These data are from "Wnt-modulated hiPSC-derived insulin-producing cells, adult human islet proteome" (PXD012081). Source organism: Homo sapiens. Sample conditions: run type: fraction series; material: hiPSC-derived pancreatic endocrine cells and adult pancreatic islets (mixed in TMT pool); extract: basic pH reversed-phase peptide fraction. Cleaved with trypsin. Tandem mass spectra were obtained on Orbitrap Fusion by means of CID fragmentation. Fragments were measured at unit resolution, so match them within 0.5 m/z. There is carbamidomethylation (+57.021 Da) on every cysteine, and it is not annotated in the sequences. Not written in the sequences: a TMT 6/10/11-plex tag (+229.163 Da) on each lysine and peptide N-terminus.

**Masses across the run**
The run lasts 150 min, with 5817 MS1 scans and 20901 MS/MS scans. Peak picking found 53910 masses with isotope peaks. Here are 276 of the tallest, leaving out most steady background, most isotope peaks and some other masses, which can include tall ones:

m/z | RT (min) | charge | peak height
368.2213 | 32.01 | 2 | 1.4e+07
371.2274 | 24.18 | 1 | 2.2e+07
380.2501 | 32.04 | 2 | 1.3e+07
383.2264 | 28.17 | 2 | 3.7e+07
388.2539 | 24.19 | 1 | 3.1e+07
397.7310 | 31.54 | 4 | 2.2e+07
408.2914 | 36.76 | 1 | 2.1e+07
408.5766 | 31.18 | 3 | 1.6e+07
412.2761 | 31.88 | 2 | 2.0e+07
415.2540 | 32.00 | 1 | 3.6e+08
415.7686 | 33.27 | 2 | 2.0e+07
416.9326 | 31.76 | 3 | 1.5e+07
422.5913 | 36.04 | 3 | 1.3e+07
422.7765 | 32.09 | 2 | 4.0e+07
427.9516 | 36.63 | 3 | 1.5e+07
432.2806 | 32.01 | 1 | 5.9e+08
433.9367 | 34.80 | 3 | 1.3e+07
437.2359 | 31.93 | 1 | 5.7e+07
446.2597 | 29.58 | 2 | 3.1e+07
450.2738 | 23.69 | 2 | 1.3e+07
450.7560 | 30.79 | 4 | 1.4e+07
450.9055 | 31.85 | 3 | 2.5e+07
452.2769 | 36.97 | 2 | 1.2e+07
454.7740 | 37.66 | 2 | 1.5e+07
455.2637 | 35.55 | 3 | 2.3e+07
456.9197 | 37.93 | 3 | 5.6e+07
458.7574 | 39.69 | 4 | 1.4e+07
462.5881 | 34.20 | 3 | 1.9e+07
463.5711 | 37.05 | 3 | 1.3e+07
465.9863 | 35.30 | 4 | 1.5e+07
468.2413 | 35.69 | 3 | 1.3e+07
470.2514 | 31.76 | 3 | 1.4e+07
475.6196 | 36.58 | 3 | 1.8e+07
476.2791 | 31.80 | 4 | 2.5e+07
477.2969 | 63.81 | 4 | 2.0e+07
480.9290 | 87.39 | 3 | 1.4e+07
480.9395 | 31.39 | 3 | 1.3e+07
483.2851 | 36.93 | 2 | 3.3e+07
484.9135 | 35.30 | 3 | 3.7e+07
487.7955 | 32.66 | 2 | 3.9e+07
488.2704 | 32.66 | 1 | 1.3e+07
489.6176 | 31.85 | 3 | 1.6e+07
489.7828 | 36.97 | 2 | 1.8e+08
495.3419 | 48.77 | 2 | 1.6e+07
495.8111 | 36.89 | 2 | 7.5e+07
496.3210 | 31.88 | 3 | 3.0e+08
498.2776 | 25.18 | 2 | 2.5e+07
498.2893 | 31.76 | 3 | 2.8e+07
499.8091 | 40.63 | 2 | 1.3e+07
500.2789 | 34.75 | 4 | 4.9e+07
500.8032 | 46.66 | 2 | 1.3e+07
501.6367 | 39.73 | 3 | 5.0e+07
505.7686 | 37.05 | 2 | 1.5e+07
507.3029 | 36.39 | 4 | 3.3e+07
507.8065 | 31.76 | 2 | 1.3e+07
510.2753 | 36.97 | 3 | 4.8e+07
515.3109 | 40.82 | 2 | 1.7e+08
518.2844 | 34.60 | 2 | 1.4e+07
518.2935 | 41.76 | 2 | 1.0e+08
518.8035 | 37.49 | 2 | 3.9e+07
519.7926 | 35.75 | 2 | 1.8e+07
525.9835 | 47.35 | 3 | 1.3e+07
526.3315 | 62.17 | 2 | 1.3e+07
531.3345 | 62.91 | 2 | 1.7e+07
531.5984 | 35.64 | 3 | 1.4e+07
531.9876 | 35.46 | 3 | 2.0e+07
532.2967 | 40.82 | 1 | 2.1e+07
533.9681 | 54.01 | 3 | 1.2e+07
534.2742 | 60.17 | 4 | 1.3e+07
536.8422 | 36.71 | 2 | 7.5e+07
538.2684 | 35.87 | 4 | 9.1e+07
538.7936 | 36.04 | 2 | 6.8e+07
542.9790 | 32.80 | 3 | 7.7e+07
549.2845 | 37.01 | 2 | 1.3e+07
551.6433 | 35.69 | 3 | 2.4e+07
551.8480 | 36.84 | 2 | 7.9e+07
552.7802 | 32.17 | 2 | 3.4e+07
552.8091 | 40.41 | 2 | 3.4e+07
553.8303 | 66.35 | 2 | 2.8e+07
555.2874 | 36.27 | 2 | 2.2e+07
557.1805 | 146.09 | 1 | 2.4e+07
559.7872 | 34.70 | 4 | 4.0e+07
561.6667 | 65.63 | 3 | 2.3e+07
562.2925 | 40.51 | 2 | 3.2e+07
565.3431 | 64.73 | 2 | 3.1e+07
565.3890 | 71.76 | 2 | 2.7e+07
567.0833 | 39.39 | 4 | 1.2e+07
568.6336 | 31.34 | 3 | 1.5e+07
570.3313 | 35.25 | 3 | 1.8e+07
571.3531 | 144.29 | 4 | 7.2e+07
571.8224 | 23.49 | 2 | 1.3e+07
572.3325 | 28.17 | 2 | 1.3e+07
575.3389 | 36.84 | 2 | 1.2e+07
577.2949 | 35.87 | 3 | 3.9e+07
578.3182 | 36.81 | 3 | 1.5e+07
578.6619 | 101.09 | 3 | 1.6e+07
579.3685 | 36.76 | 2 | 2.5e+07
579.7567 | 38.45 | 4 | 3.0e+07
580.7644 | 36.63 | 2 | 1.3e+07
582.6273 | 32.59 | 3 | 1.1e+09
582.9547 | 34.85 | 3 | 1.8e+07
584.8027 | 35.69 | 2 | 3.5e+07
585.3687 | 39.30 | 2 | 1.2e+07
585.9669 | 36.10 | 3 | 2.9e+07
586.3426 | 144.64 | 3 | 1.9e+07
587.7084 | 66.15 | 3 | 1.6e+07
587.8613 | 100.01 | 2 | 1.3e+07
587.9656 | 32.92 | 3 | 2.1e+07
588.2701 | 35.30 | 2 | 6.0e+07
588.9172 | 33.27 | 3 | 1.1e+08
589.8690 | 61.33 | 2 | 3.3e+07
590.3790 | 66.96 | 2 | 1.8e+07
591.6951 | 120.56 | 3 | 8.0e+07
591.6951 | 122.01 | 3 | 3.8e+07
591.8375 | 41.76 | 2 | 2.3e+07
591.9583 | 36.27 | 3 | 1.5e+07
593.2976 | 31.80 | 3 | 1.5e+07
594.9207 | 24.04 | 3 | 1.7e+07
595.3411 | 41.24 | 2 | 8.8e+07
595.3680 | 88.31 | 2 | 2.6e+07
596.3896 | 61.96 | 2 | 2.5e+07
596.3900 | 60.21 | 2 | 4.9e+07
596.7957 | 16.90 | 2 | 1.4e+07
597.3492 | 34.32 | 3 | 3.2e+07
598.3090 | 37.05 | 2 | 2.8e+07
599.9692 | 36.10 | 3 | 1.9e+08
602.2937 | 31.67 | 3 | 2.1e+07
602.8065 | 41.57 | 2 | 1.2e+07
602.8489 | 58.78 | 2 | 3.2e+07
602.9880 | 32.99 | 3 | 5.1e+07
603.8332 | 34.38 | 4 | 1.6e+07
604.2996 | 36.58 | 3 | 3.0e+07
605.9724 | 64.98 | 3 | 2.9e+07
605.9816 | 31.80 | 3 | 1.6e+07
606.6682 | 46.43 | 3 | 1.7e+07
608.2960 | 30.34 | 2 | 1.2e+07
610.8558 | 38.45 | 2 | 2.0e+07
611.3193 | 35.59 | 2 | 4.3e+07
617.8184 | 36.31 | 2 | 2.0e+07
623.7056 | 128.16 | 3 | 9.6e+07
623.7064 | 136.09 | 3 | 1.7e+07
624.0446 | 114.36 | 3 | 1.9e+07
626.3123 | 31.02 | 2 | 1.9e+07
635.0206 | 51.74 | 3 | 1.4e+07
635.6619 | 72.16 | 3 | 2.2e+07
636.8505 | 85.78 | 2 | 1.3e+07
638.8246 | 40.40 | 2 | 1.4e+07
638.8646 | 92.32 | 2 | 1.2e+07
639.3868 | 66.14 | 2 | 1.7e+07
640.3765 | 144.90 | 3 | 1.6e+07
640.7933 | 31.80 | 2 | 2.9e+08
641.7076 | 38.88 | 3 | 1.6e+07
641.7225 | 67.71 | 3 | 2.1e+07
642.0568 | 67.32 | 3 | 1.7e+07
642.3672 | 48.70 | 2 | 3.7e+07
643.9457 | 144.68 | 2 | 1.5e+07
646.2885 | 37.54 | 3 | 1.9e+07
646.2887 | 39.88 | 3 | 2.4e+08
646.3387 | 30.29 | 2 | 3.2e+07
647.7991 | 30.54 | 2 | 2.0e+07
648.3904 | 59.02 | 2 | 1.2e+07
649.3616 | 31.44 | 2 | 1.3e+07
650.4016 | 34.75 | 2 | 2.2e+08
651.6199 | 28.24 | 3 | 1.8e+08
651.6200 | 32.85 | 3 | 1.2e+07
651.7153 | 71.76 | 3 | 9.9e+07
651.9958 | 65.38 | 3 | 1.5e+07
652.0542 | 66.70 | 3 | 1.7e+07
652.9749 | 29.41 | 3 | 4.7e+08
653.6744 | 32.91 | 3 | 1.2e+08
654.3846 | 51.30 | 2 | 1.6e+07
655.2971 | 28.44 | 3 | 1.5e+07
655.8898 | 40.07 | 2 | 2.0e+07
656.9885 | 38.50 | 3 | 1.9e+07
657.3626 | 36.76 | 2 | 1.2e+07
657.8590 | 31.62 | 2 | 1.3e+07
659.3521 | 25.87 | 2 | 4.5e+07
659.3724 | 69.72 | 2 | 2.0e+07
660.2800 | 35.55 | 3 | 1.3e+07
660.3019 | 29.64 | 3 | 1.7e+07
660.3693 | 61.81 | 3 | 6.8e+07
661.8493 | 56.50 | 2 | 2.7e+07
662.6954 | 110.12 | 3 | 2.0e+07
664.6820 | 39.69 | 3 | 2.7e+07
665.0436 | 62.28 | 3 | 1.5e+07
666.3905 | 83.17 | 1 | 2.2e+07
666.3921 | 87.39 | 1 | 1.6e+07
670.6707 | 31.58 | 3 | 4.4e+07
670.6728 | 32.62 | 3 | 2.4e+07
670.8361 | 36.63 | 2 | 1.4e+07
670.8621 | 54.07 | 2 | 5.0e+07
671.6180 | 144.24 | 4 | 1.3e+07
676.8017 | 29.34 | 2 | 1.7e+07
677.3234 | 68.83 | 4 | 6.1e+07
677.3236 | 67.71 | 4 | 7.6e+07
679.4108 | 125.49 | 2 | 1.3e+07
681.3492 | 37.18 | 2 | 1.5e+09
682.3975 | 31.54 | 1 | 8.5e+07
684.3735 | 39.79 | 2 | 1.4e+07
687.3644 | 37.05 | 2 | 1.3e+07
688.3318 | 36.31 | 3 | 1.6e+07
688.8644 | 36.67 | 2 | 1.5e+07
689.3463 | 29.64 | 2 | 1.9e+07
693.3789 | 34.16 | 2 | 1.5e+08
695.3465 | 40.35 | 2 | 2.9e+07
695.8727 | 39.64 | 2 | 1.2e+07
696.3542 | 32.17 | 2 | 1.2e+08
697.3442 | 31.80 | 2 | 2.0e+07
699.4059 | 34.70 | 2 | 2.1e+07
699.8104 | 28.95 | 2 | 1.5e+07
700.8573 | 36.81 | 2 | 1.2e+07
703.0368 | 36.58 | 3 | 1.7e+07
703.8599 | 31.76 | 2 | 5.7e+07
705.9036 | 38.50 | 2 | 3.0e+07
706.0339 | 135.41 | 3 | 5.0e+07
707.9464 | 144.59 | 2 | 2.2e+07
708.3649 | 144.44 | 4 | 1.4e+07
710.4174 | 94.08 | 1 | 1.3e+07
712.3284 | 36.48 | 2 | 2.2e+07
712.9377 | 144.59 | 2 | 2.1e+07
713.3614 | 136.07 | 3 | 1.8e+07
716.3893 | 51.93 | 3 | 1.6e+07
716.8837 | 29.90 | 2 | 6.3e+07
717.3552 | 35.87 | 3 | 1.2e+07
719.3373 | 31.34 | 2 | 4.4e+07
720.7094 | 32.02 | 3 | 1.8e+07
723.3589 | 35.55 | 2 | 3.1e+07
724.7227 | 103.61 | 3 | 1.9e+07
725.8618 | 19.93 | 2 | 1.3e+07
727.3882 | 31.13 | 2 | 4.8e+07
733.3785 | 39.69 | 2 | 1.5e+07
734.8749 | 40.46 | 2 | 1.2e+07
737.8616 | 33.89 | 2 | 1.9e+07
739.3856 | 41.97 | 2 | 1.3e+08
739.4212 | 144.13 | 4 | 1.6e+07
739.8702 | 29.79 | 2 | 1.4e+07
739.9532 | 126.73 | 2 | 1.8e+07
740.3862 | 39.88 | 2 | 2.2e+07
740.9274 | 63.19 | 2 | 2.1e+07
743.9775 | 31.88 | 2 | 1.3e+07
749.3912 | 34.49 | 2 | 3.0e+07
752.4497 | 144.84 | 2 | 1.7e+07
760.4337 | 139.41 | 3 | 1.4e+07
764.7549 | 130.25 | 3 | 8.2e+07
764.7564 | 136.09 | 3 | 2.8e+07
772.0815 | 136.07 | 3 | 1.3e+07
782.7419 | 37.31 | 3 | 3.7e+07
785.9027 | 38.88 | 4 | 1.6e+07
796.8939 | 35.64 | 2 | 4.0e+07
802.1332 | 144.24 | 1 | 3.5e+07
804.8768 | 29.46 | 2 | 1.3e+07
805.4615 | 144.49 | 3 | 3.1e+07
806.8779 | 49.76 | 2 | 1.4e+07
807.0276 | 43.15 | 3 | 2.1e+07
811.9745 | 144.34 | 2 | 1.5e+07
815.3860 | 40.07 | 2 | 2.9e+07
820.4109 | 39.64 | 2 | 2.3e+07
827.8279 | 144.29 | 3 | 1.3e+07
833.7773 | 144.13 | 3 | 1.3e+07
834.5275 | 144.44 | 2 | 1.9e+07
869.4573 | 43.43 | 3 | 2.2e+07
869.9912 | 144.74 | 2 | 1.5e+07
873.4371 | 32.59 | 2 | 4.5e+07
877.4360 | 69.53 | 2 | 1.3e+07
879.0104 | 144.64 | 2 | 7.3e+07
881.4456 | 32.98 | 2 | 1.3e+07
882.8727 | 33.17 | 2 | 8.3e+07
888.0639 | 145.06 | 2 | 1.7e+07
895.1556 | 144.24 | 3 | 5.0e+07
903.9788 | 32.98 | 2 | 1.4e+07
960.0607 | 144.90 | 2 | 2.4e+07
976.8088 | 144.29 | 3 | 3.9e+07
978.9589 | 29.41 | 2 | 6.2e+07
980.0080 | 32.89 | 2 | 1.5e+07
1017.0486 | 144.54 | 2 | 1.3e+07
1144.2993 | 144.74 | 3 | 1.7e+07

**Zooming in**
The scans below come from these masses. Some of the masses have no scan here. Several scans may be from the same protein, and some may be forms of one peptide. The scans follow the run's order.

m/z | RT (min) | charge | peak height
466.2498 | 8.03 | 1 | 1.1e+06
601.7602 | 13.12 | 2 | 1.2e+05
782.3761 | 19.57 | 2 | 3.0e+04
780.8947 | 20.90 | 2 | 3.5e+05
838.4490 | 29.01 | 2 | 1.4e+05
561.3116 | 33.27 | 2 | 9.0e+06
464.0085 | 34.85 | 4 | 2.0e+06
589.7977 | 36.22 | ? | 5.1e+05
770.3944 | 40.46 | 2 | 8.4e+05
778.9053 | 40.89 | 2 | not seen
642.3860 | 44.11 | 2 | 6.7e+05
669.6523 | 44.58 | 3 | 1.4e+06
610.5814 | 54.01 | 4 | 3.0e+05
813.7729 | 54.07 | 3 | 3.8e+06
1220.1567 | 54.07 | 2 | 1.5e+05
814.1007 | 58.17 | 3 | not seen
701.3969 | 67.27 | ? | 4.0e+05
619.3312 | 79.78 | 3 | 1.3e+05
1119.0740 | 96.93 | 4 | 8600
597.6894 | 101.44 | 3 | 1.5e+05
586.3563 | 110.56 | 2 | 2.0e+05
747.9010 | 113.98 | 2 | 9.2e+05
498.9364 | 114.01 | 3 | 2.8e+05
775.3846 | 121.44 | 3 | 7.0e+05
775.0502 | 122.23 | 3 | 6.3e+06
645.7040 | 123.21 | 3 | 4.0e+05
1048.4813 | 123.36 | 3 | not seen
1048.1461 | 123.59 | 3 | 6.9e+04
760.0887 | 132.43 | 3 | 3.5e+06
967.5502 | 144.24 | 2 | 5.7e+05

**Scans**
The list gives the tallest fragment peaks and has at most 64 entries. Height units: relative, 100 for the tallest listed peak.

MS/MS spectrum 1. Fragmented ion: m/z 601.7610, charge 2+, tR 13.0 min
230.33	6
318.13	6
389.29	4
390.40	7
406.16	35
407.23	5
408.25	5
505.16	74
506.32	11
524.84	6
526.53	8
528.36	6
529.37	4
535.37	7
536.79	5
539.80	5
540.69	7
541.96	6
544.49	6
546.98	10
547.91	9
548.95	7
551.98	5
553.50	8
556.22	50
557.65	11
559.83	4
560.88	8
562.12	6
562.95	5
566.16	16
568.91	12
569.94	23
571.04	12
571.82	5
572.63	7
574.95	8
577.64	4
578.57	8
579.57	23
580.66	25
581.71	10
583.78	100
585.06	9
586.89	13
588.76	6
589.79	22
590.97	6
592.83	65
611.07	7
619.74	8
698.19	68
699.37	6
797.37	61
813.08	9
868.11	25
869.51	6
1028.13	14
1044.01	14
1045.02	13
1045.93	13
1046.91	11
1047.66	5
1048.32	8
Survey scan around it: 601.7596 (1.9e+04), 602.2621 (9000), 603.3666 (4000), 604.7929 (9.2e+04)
Identified fragments:
y3+ +ACR: 406.16
y5+ +YE: 698.19
y6+ +D: 813.08
b2+ +CD: 505.16
b4+ +YE: 797.37
b5+ +A: 868.11
b6+ +C: 1028.13
y2-NH3+: 318.13
precursor-H2O++: 592.83
b2+ isotope: 506.32
y5+ isotope: 699.37
Plausible peptides:
* CDYEACR (confidence 0.99)
Source protein: E3 ubiquitin-protein ligase UBR5 (UBR5, O95071)

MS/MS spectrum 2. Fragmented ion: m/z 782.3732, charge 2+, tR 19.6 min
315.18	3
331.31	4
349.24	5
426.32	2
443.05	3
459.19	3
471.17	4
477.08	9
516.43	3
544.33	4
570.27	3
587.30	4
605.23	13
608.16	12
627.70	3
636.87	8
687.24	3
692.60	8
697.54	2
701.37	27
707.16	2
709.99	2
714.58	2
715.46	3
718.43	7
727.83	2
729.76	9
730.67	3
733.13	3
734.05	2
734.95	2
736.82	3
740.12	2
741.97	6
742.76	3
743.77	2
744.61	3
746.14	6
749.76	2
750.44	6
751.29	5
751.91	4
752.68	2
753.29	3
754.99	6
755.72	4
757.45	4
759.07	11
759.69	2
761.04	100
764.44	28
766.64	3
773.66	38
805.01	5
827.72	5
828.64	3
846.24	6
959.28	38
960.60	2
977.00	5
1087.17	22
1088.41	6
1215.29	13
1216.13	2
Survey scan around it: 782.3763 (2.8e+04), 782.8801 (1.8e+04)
Identified fragments:
y5+: 477.08
y6+ +Q: 605.23
b6+: 759.07
b7+ +S: 846.24
b8+ +L: 959.28
b9+ +Q: 1087.17
b10+ or y13-H2O+: 1215.29
Plausible peptides:
* TGGADQSLQQGEGS (confidence 0.99)
Source protein: Signal recognition particle 19 kDa protein (SRP19, P09132)

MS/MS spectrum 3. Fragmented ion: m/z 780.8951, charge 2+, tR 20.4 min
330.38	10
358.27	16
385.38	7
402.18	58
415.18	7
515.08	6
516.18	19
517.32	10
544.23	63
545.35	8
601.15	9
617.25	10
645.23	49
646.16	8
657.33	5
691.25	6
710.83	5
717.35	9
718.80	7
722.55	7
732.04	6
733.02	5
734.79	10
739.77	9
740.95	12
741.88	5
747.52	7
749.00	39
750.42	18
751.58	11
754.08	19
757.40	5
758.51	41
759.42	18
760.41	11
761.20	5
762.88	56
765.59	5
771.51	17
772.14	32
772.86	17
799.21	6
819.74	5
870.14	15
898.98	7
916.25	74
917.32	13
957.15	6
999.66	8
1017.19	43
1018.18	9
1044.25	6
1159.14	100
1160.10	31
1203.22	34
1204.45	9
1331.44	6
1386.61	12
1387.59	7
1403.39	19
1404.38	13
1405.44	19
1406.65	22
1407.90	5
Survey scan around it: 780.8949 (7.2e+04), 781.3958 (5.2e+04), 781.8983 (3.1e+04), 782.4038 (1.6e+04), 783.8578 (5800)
Identified fragments:
y3+ +LNR: 402.18
y6+ +SSD: 691.25
y9+ +PGA: 916.25
y10+ +T: 1017.19
y12+ +GE: 1203.22
b1+ +Q: 358.27
b2+ +G: 415.18
b3+ +E: 544.23
b4+ +T: 645.23
b6+ +PG: 799.21
b7+ +A: 870.14
b8+ +S: 957.15
b9+ +S: 1044.25
b10+ +D: 1159.14
b12+ +LN: 1386.61
a3+: 516.18
a4+: 617.25
precursor-H2O++: 772.14
b3+ isotope: 545.35
b4+ isotope: 646.16
y9+ isotope: 917.32
y10+ isotope: 1018.18
b10+ isotope: 1160.10
b12+ isotope: 1387.59
Plausible peptides:
* QGETPGASSDLNR (confidence 0.99)
Source protein: Laminin subunit alpha-1 (LAMA1, P25391)

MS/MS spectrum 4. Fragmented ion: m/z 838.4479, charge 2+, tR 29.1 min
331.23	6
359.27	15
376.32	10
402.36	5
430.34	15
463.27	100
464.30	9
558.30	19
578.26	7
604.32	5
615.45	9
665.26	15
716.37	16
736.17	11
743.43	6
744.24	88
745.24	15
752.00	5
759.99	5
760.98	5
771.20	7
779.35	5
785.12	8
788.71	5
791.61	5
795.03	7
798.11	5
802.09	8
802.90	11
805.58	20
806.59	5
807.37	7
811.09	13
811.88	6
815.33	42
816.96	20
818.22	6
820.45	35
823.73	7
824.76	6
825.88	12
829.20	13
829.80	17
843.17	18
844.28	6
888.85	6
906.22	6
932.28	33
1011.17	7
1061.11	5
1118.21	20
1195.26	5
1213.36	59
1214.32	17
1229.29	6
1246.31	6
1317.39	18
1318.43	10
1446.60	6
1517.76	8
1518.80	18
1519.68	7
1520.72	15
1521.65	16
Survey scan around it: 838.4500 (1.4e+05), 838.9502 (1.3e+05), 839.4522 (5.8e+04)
Identified fragments:
y1+ +K: 376.32
y2+ +S: 463.27
y3+ +D: 578.26
y4+ +S: 665.26
y5+ +A: 736.17
y7+ +VP: 932.28
y9+ +GE: 1118.21
y11+ +AQ: 1317.39
b2+ +EA: 430.34
b3+ +Q: 558.30
b5+ +GE: 744.24
b6+ +V: 843.17
b10+: 1213.36
a1+: 331.23
a5+: 716.37
b1+ or y1-NH3+: 359.27
a6+ or y6-H2O+: 815.33
precursor-H2O++: 829.20
y2+ isotope: 464.30
b5+ isotope: 745.24
b6+ isotope: 844.28
b10+ isotope: 1214.32
y11+ isotope: 1318.43
Plausible peptides:
* EAQGEVPASDSK (confidence 0.99)
Source protein: Sodium-dependent phosphate transport protein 2B (SLC34A2, O95436)

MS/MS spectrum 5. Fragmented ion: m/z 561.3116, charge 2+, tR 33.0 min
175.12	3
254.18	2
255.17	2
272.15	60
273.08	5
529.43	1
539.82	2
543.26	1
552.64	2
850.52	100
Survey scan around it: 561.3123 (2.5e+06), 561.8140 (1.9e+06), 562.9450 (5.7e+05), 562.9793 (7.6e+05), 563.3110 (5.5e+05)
Identified fragments:
y1+ +R: 175.12
y2+ +P: 272.15
b6+: 850.52
y2-H2O+: 254.18
Plausible peptides:
* AAYLSDPR (confidence 0.90)
Source protein: DNA-dependent protein kinase catalytic subunit (PRKDC, P78527)

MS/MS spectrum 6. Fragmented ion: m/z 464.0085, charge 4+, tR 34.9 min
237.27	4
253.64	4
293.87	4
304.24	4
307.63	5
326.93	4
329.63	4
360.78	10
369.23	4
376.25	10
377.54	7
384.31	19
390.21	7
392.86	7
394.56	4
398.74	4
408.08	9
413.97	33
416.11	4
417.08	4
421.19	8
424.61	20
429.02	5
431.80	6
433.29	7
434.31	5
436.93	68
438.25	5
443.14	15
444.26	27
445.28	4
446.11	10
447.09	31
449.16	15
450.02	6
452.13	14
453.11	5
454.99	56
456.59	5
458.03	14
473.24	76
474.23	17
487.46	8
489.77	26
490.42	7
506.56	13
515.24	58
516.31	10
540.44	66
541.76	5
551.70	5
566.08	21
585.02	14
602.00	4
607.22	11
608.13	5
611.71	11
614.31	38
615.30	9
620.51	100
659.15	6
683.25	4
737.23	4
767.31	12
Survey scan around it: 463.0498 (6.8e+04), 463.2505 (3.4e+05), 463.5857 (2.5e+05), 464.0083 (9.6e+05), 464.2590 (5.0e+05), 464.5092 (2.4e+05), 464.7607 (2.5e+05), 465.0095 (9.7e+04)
Identified fragments:
y1+ +K: 376.25
y2+ +P: 473.24
y5++ +RPD: 421.19
y6++ +H: 489.77
y7++ +T: 540.44
y7+++: 360.78
y8++ +C: 620.51
y8+++: 413.97
y9+++ +V: 447.09
b2+ +VD: 444.26
b3+ +A: 515.24
b4+ +V: 614.31
b6++ +CT: 438.25
b7++ +H: 506.56
b8++ +R: 585.02
b2+ isotope: 445.28
y2+ isotope: 474.23
b3+ isotope: 516.31
b4+ isotope: 615.30
Plausible peptides:
* VDAVCTHRPDPK (confidence 0.99)
Source protein: Mucin-16 (MUC16, Q8WXI7)

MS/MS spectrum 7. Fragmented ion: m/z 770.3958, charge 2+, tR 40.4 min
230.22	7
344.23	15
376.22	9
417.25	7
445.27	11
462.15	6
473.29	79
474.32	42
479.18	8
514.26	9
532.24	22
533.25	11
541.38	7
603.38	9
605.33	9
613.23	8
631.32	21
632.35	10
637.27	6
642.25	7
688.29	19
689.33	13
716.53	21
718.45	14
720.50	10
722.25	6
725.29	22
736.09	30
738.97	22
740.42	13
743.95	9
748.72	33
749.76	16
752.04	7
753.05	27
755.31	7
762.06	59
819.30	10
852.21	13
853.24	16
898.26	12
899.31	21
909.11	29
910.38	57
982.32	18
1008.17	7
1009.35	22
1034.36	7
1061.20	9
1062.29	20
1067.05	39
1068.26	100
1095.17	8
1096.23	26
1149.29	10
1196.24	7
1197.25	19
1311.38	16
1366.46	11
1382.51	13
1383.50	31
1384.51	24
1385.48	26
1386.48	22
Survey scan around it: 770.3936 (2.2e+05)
Identified fragments:
y4+: 479.18
y5+ +Y: 642.25
y6+ +L: 755.31
y7+ +P: 852.21
b1+ +N: 344.23
b2+ +T: 445.27
b3+ +S: 532.24
b4+ +V: 631.32
b5+ +G: 688.29
b7+ +PL: 898.26
y4-NH3+: 462.15
b3-H2O+: 514.26
b4-H2O+: 613.23
a2+: 417.25
a4+: 603.38
b4+ isotope: 632.35
Plausible peptides:
* NTSVGPLYSGCR (confidence 0.99)
Source protein: Mucin-16 (MUC16, Q8WXI7)

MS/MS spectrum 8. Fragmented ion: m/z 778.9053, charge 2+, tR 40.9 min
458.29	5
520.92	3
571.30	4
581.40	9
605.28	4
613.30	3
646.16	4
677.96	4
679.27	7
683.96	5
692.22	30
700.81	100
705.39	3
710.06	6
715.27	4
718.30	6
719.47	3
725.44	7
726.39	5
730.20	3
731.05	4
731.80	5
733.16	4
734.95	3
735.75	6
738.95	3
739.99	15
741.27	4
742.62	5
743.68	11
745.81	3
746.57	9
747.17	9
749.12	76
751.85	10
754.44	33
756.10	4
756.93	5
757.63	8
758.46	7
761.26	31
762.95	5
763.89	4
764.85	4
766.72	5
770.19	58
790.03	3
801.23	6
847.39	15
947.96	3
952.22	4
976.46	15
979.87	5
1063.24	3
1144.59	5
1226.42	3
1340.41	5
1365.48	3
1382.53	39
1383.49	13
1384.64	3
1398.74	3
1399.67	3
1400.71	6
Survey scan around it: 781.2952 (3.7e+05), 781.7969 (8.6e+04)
Identified fragments:
y4+: 581.40
b2+ +NN: 458.29
b3+ +I: 571.30
b4+ +F: 718.30
b5+ +E: 847.39
b6+ +E: 976.46
b8+ +SY: 1226.42
b9+ +R: 1382.53
b9++ or y5-H2O+: 692.22
precursor-H2O++: 770.19
b4+ isotope: 719.47
b9+ isotope: 1383.49
Plausible peptides:
* NNIFEESYRR (confidence 0.99)
Source protein: E3 ubiquitin-protein ligase NEDD4-like (NEDD4L, Q96PU5)

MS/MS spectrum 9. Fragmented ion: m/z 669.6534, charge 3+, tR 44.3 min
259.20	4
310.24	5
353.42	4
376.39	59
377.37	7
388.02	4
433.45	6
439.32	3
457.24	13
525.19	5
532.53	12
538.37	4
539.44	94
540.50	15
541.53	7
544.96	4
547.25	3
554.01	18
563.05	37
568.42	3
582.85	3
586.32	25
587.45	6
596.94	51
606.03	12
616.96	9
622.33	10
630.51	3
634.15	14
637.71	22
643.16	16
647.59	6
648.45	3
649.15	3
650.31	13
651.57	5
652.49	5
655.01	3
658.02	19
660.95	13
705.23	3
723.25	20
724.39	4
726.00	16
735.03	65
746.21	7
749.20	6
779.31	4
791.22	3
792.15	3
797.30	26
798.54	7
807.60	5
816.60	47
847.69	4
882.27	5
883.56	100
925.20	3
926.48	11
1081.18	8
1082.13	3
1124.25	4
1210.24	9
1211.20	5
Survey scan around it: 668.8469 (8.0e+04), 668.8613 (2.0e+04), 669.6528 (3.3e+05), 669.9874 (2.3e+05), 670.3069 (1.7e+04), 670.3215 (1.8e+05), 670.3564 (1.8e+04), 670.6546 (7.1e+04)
Identified fragments:
y1+ +K: 376.39
y2+ +Y: 539.44
y4+ +EE: 797.30
y5+ +E: 926.48
y7++ +PT: 563.05
y8++ +C: 643.16
b3+ +DNY: 622.33
b4+ +T: 723.25
b5+ +C: 883.56
b8++ +PTE: 606.03
b10++ +EE: 735.03
b11++ +Y: 816.60
y3-H2O+: 650.31
y7-H2O++: 554.01
b7-H2O++: 532.53
b8-H2O++: 596.94
b10-H2O++: 726.00
y1+ isotope: 377.37
y2+ isotope: 540.50
b4+ isotope: 724.39
Plausible peptides:
* DNYTCPTEEEYK (confidence 0.99)
Source protein: Geranylgeranyl pyrophosphate synthase (GGPS1, O95749)

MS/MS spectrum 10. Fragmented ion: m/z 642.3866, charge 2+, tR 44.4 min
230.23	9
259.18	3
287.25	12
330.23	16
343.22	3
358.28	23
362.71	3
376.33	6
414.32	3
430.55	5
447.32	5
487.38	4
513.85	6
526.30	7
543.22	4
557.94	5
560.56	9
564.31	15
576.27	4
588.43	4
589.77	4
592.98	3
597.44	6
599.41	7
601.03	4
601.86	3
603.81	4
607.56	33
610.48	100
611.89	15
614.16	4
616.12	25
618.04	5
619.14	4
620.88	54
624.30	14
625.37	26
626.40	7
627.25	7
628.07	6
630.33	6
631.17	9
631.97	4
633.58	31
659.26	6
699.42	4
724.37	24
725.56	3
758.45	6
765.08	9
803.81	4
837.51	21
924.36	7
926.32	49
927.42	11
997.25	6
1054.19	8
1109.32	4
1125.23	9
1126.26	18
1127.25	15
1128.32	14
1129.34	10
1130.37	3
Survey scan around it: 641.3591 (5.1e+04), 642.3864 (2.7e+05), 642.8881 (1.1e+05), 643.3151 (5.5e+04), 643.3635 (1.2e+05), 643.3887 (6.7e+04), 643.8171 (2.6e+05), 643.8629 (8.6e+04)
Identified fragments:
y4+: 447.32
y6+ +VI: 659.26
y7+ +V: 758.45
y9+ +PA: 926.32
b1+ +G: 287.25
b2+ +A: 358.28
b4+ +PA: 526.30
b5+ +V: 625.37
b6+ +V: 724.37
b7+ +I: 837.51
b8+ +S: 924.36
y3-NH3+: 343.22
y5-NH3+: 543.22
a1+: 259.18
a2+: 330.23
precursor-H2O++: 633.58
b5+ isotope: 626.40
b6+ isotope: 725.56
y9+ isotope: 927.42
Plausible peptides:
* GAPAVVISQGR (confidence 0.99)
Source protein: Dihydropyrimidinase-related protein 4 (DPYSL4, O14531)

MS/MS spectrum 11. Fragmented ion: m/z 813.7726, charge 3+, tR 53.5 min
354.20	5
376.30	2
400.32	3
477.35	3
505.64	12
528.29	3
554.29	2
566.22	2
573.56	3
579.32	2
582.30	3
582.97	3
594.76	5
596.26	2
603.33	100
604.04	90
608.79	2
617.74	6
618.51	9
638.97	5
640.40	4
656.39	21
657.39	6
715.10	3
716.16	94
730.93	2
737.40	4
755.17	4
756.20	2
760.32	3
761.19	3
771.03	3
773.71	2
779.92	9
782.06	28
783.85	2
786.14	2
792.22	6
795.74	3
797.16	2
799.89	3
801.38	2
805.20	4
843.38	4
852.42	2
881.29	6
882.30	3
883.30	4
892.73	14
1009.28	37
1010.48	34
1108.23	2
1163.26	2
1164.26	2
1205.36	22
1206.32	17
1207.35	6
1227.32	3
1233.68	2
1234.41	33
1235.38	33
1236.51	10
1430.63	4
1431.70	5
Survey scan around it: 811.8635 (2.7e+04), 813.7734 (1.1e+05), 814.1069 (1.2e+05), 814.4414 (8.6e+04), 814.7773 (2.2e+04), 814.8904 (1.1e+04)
Identified fragments:
y4+: 755.17
y7+ +PQQ: 1108.23
y8+ +P: 1205.36
y8++: 603.33
y11+ +PGA: 1430.63
y11++: 716.16
y12++ +Q: 779.92
y14++ +PQ: 892.73
b3+ +IGQ: 528.29
b4+ +Q: 656.39
b6+ +PQ: 881.29
b7+ +Q: 1009.28
b9+ +PG: 1163.26
b9++: 582.30
b10+ +A: 1234.41
b10++: 617.74
b4+ isotope: 657.39
y4+ isotope: 756.20
b6+ isotope: 882.30
b9+ isotope: 1164.26
y8+ isotope: 1206.32
y11+ isotope: 1431.70
Plausible peptides:
* IGQQPQQPGAPPQQDYTK (confidence 0.99)
Source protein: Far upstream element-binding protein 2 (KHSRP, Q92945)

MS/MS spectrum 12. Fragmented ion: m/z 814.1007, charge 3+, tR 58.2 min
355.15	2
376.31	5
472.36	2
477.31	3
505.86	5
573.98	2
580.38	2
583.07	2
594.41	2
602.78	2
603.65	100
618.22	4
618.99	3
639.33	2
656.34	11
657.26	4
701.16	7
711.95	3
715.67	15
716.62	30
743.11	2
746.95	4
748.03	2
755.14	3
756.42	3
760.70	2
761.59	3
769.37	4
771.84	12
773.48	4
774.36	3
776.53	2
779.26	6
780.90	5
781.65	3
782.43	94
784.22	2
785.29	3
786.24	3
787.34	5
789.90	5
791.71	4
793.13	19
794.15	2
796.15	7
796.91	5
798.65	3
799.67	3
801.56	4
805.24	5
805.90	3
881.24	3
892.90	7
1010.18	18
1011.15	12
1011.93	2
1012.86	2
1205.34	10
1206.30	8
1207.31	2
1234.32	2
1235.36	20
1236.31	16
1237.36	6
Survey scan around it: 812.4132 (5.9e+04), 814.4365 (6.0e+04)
Relative to scan 11, the neutral mass is about 0.98 Da heavier. Shared peaks include scan 11's b4+, b6+, y4+, y8+, y8++ and y14++.
Identified fragments:
y4+: 755.14
y8+: 1205.34
y8++: 603.65
y14++: 892.90
b4+: 656.34
b6+ +PQ: 881.24
b7+ +Q[+0.9840]: 1010.18
b10+ +PGA: 1235.36
y11++ or b12++: 715.67
y12-NH3++ or y12-H2O++: 771.84
b4+ isotope: 657.26
y8+ isotope: 1206.30
b10+ isotope: 1236.31
Plausible peptides:
* IGQQPQQ[+0.9840]PGAPPQQDYTK (confidence 0.65)
* IGQQPQ[+0.9840]QPGAPPQQDYTK (confidence 0.15)
* IGQQPQQPGAPPQ[+0.9840]QDYTK (confidence 0.05)
Source protein: Far upstream element-binding protein 2 (KHSRP, Q92945)

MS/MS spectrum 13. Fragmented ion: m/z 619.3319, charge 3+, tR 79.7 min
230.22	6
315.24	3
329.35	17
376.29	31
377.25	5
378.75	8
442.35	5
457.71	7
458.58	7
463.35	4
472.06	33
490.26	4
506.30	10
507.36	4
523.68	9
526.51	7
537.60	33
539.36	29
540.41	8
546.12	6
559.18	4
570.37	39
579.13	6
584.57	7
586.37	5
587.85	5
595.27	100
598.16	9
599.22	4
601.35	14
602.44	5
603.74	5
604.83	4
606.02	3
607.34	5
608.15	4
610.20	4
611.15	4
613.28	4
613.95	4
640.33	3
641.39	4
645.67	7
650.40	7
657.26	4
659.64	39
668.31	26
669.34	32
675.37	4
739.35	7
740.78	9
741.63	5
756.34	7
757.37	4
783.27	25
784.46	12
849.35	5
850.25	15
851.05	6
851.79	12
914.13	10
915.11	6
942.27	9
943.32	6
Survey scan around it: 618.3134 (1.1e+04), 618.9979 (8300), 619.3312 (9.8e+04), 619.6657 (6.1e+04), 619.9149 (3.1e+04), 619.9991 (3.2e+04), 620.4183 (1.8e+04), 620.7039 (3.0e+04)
Identified fragments:
y1+ +K: 376.29
y2+ +Y: 539.36
y3+ +E: 668.31
y4+ +D: 783.27
y5++ +M: 457.71
b4+: 657.26
b4++: 329.35
b5+ +V: 756.34
b5++: 378.75
b6+ +W: 942.27
b6++: 472.06
b7++ +M: 537.60
b8++ +D: 595.27
b9++ +E: 659.64
b10++ +Y: 740.78
b4-NH3+: 640.33
y1+ isotope: 377.25
y2+ isotope: 540.41
b5+ isotope: 757.37
y4+ isotope: 784.46
b6+ isotope: 943.32
Plausible peptides:
* RAAEVWMDEYK (confidence 0.99)
Source protein: Polypeptide N-acetylgalactosaminyltransferase 2 (GALNT2, Q10471) (or a close relative)

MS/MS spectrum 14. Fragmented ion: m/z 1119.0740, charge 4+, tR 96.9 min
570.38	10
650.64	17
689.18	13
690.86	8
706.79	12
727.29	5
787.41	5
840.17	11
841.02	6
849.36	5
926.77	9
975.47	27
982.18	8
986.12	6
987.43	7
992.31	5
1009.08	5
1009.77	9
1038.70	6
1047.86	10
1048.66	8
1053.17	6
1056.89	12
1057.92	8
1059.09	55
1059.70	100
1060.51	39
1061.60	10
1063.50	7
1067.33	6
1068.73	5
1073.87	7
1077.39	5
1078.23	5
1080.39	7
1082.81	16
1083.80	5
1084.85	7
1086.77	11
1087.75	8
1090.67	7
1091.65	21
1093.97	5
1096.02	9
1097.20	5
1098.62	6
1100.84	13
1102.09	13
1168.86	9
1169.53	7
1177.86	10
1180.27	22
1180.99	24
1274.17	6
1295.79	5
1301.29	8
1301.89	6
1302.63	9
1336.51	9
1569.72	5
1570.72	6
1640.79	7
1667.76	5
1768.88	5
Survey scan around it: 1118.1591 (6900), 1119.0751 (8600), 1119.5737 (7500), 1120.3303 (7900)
Identified fragments:
y3+ +PPK: 570.38
y15++: 975.47
y17++ +PA: 1059.70
y19++ +IE: 1180.99
y22++ +GDA: 1302.63
y27+++: 992.31
b5+: 689.18
b14+: 1569.72
b15+ +A: 1640.79
b17+ +GA: 1768.88
b21++: 1056.89
b23++ +IE: 1177.86
b14+ isotope: 1570.72
Plausible peptides:
* GEGESPPVNGTDEAAGATGDAIEPAPPSQGAEAKGEVPPK at M+1 (confidence 0.90)
Source protein: MARCKS-related protein (MARCKSL1, P49006)

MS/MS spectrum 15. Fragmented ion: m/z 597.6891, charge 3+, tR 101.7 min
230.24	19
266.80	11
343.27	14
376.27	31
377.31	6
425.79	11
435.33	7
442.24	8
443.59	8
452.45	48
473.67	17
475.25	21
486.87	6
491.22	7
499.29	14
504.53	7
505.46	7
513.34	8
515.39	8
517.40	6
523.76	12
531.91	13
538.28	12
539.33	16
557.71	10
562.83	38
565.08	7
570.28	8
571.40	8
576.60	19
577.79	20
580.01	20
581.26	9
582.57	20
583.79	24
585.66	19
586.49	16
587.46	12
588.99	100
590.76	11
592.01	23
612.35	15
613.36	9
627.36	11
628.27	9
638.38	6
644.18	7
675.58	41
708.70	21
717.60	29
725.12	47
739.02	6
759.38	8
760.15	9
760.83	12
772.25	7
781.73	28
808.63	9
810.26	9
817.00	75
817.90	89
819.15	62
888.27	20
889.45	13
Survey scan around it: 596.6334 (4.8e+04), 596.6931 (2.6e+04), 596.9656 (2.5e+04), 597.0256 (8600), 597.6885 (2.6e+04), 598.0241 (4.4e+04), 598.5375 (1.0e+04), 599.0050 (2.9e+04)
Identified fragments:
y1+ +K: 376.27
y2++ +R: 266.80
y5++ +NQE: 452.45
y9++: 675.58
y10++ +V: 725.12
b1+ +L: 343.27
b2+ +V: 442.24
b3+ +G: 499.29
b4+ +I: 612.35
b5+ +F: 759.38
b10++: 708.70
y2-NH3+: 515.39
precursor-H2O+++: 592.01
y1+ isotope: 377.31
Plausible peptides:
* LVGIFENQERK (confidence 0.99)
Source protein: Diphosphoinositol polyphosphate phosphohydrolase 1 (NUDT3, O95989)

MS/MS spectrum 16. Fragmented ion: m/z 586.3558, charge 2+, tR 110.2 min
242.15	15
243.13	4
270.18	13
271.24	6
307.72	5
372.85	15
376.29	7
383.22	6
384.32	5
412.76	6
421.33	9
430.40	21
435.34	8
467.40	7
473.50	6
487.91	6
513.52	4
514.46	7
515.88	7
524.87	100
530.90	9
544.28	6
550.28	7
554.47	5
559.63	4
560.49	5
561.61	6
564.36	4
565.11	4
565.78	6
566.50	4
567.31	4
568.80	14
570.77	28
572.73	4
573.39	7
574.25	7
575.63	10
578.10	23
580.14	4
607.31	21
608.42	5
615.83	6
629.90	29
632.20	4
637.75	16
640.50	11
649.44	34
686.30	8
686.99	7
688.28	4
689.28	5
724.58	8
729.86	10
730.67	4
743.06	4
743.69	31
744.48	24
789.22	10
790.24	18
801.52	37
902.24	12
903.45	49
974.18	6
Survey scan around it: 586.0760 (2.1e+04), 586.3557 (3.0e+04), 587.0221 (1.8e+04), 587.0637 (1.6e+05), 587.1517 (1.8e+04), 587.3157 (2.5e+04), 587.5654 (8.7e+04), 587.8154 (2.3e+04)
Identified fragments: none
Plausible peptides: no reliable match

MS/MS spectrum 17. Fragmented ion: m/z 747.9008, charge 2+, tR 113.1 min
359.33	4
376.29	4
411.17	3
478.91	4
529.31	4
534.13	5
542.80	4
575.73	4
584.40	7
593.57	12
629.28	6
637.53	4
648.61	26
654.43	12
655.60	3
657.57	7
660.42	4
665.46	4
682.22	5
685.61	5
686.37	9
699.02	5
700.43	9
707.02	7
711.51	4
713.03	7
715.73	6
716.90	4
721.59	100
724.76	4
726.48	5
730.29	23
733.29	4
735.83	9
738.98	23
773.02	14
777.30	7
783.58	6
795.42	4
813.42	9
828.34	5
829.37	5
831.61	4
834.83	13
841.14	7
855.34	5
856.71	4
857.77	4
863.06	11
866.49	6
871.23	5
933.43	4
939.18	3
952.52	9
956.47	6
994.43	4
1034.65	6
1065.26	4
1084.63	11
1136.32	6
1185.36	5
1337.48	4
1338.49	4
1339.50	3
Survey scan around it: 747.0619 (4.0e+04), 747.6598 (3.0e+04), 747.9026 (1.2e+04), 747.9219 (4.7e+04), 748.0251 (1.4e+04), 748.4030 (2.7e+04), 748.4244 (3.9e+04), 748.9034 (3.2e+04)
Identified fragments:
y8+: 866.49
y9+ +Q: 994.43
b4+: 629.28
b5+ +A: 700.43
b6+ +I: 813.42
precursor-H2O++: 738.98
Plausible peptides:
* EAAQAIFASMAR (confidence 0.90)
Source protein: Vang-like protein 2 (VANGL2, Q9ULK5)

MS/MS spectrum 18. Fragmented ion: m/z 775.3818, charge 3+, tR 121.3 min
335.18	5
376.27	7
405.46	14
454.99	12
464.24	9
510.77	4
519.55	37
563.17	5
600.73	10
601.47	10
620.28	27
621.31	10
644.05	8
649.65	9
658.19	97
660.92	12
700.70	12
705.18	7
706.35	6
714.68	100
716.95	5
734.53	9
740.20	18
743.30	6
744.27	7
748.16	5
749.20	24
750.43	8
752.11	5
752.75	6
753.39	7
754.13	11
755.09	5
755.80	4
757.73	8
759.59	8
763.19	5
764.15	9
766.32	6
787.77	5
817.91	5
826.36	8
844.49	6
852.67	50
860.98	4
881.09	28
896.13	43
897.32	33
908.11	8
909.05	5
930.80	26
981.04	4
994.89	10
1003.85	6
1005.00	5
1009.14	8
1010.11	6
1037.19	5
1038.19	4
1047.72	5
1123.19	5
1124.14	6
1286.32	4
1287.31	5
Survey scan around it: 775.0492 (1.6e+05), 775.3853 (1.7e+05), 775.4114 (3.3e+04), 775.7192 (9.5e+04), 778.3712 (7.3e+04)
Identified fragments:
y2+ +CR: 335.18
y3+ +E: 464.24
y4+ +V: 563.17
y5+ +G: 620.28
y6+ +E: 749.20
y7+ +F: 896.13
y10++ +YNI: 644.05
y12++ +VE: 757.73
b5++: 405.46
b6++ +V: 454.99
b7++ +E: 519.55
b8++ +Y: 600.73
b9++ +N: 658.19
b10++ +I: 714.68
b11++ +F: 787.77
b12++ +E: 852.67
b13++ +G: 881.09
b14++ +V: 930.80
b15++ +E: 994.89
y5+ isotope: 621.31
Plausible peptides:
* THNLNVEYNIFEGVECR at M+1 (confidence 0.80)
Source protein: Dihydropyrimidinase-related protein 4 (DPYSL4, O14531), if the peptide is right

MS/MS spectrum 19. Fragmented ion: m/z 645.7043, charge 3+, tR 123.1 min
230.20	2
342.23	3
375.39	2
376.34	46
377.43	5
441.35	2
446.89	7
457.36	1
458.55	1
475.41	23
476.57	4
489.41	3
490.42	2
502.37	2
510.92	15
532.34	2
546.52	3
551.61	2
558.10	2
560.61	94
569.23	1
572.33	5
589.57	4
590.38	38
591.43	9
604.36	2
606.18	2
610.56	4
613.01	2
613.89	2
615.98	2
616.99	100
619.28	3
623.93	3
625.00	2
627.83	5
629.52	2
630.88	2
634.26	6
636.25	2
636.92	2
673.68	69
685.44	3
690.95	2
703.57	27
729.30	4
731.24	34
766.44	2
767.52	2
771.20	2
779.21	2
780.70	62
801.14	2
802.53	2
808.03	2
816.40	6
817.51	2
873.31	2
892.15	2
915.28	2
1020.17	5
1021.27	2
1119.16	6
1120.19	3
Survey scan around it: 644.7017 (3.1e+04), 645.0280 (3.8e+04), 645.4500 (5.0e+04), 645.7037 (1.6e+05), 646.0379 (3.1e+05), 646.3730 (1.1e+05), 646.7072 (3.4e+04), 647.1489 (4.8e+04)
Identified fragments:
y1+ +K: 376.34
y2+ +V: 475.41
y3+ +D: 590.38
y4+ +L: 703.57
y5+ +L: 816.40
b4+: 729.30
b6++ +YQ: 510.92
b7++ +V: 560.61
b8++ +L: 616.99
b9++ +L: 673.68
b10++ +D: 731.24
b11++ +V: 780.70
y4-H2O+: 685.44
y1+ isotope: 377.43
y2+ isotope: 476.57
y3+ isotope: 591.43
y5+ isotope: 817.51
Plausible peptides:
* QNQEYQVLLDVK (confidence 0.99)
Source protein: Keratin, type I cytoskeletal 40 (KRT40, Q6A162) (or a close relative)

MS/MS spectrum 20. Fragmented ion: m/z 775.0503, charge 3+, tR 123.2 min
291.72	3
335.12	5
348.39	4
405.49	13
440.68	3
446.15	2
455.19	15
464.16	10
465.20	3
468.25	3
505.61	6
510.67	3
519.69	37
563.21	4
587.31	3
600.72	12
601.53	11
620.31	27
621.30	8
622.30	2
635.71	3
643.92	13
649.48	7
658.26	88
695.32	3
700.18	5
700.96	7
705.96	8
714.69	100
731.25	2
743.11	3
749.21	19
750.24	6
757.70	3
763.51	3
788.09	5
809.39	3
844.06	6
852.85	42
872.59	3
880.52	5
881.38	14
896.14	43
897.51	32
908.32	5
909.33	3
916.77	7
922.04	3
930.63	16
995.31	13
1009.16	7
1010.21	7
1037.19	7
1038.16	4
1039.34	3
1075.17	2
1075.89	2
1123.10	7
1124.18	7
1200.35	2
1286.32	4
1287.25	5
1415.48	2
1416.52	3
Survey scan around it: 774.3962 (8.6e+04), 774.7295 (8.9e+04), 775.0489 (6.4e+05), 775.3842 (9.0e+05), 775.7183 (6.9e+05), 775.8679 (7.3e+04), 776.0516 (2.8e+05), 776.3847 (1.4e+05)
Identified fragments:
y2+ +CR: 335.12
y3+ +E: 464.16
y4+ +V: 563.21
y5+ +G: 620.31
y6+ +E: 749.21
y7+ +F: 896.14
y10+ +YNI: 1286.32
y10++: 643.92
y11+ +E: 1415.48
y12++ +V: 757.70
b2+ +TH: 468.25
b4+ +NL: 695.32
b5+ +N: 809.39
b5++: 405.49
b6+ +V: 908.32
b6++: 455.19
b7++ +E: 519.69
b8+ +Y: 1200.35
b8++: 600.72
b9++ +N: 658.26
b10++ +I: 714.69
b12++ +FE: 852.85
b13++ +G: 881.38
b14++ +V: 930.63
b15++ +E: 995.31
y6-H2O+: 731.25
y3+ isotope: 465.20
y5+ isotope: 621.30
y6+ isotope: 750.24
b6+ isotope: 909.33
Plausible peptides:
* THNLNVEYNIFEGVECR (confidence 0.99)
Source protein: Dihydropyrimidinase-related protein 4 (DPYSL4, O14531)

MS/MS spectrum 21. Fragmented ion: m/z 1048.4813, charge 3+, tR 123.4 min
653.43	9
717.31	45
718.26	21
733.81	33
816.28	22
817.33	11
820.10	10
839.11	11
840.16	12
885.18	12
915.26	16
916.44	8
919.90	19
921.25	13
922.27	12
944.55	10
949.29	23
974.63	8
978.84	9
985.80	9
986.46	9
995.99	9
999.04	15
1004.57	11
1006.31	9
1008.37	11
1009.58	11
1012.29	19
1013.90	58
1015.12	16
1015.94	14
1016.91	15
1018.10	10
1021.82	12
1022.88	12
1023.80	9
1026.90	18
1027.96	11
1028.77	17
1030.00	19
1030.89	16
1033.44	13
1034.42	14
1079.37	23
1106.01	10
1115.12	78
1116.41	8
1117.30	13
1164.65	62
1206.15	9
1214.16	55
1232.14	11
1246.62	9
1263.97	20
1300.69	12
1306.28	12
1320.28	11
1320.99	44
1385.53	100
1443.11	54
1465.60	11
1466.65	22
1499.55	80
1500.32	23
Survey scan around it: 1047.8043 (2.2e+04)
Identified fragments: none
Plausible peptides: none found

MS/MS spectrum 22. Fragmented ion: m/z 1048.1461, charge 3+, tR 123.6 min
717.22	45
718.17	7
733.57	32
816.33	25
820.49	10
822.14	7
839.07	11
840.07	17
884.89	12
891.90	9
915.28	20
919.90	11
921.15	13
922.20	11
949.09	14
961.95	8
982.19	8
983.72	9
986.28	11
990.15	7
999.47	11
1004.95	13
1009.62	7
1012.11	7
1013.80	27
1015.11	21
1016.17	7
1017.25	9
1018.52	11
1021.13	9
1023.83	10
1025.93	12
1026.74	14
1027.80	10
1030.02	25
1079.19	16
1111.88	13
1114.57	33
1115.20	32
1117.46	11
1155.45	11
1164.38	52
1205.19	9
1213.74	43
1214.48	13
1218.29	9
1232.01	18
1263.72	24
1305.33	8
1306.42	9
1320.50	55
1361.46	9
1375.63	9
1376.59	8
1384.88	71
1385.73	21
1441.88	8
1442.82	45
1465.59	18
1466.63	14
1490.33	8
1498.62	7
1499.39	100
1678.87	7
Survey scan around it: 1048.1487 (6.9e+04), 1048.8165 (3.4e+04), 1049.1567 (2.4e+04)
Identified fragments:
y15++: 919.90
y16++ +Q: 983.72
y18++ +QQ: 1111.88
y20++ +NV: 1218.29
b5+: 822.14
b10+: 1465.59
b10++: 733.57
b13++ +PGY: 891.90
b19++: 1263.72
b20++ +L: 1320.50
b21++ +E: 1384.88
b23++ +DL: 1498.62
b21-H2O++: 1375.63
b10+ isotope: 1466.63
Plausible peptides:
* EGEYNVQQQCPGYYQSHLDLEDLQ (confidence 0.99)
Source protein: Mucin-16 (MUC16, Q8WXI7)

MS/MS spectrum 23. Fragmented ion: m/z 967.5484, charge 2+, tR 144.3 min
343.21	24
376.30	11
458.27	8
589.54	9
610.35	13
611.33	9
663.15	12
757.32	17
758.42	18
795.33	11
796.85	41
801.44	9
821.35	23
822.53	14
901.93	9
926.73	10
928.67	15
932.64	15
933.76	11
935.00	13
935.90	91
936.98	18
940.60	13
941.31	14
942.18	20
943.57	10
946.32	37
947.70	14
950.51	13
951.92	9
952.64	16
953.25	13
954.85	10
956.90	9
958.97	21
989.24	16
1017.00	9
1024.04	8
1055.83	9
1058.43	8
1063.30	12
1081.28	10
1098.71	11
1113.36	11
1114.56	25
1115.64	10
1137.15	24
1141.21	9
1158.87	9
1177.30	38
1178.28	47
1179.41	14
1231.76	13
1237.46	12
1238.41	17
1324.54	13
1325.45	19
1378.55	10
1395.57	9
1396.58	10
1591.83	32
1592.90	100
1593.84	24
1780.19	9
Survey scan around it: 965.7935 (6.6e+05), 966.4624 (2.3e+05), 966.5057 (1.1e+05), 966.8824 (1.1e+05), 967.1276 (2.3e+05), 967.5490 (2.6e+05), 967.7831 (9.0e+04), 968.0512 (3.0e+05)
Identified fragments:
y1+ +K: 376.30
y6+: 821.35
y10+: 1177.30
y10++: 589.54
y11+ +F: 1324.54
y12+ +A: 1395.57
y14+ +PV: 1591.83
y14++: 796.85
b1+ +I: 343.21
b4+ +PVA: 610.35
b5+ +F: 757.32
b7+ +PS: 941.31
b9+ +GD: 1113.36
y12-NH3+: 1378.55
y4+ or y11++: 663.15
y6+ isotope: 822.53
Plausible peptides:
* IPVAFPSGDASSLSK (confidence 0.90)
Source protein: DmX-like protein 2 (DMXL2, Q8TDJ6)

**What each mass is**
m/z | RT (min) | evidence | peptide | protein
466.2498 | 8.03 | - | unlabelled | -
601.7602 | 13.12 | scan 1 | CDYEACR | UBR5
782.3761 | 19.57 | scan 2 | TGGADQSLQQGEGS | SRP19
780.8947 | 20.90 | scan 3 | QGETPGASSDLNR | LAMA1
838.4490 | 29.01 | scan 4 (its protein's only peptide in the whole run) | EAQGEVPASDSK | SLC34A2 (rests on one peptide)
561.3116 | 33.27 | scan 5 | AAYLSDPR | PRKDC
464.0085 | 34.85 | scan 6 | VDAVCTHRPDPK | MUC16
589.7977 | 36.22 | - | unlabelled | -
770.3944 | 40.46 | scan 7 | NTSVGPLYSGCR | MUC16
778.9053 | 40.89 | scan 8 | NNIFEESYRR | NEDD4L
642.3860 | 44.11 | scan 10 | GAPAVVISQGR | DPYSL4
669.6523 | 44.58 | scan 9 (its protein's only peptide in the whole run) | DNYTCPTEEEYK | GGPS1 (rests on one peptide)
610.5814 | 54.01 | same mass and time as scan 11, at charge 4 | IGQQPQQPGAPPQQDYTK | KHSRP
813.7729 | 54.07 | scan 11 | IGQQPQQPGAPPQQDYTK | KHSRP
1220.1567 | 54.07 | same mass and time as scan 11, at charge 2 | IGQQPQQPGAPPQQDYTK | KHSRP
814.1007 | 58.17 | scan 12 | IGQQPQQ[+0.9840]PGAPPQQDYTK (site uncertain) | KHSRP
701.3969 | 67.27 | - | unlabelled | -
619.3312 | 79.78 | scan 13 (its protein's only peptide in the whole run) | RAAEVWMDEYK | GALNT2 (or a close relative) (rests on one peptide)
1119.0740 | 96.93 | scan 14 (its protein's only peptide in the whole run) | GEGESPPVNGTDEAAGATGDAIEPAPPSQGAEAKGEVPPK at M+1 | MARCKSL1 (rests on one peptide)
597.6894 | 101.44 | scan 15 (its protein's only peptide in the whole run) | LVGIFENQERK | NUDT3 (rests on one peptide)
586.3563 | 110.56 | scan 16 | unlabelled | -
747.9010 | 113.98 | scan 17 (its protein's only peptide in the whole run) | EAAQAIFASMAR | VANGL2 (rests on one peptide)
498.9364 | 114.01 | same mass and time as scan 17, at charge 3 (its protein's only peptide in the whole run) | EAAQAIFASMAR | VANGL2 (rests on one peptide)
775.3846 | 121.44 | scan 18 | THNLNVEYNIFEGVECR at M+1 (uncertain) | DPYSL4, if the peptide is right
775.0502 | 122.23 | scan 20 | THNLNVEYNIFEGVECR | DPYSL4
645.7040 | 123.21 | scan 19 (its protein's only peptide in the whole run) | QNQEYQVLLDVK | KRT40 (or a close relative) (rests on one peptide)
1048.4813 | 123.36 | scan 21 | unlabelled | -
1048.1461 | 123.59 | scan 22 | EGEYNVQQQCPGYYQSHLDLEDLQ | MUC16
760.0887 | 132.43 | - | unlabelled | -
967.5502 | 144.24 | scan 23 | IPVAFPSGDASSLSK | DMXL2

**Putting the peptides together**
- Scans 6, 7 and 22: 3 peptides of Mucin-16 (MUC16, Q8WXI7). These scans cover residues 12272-12283, 13391-13402 and 14484-14507 of its 14507 residues.
- Scans 10 and 20: 2 peptides of Dihydropyrimidinase-related protein 4 (DPYSL4, O14531). These scans cover residues 424-451 of its 572 residues. Scan 18 may belong here too.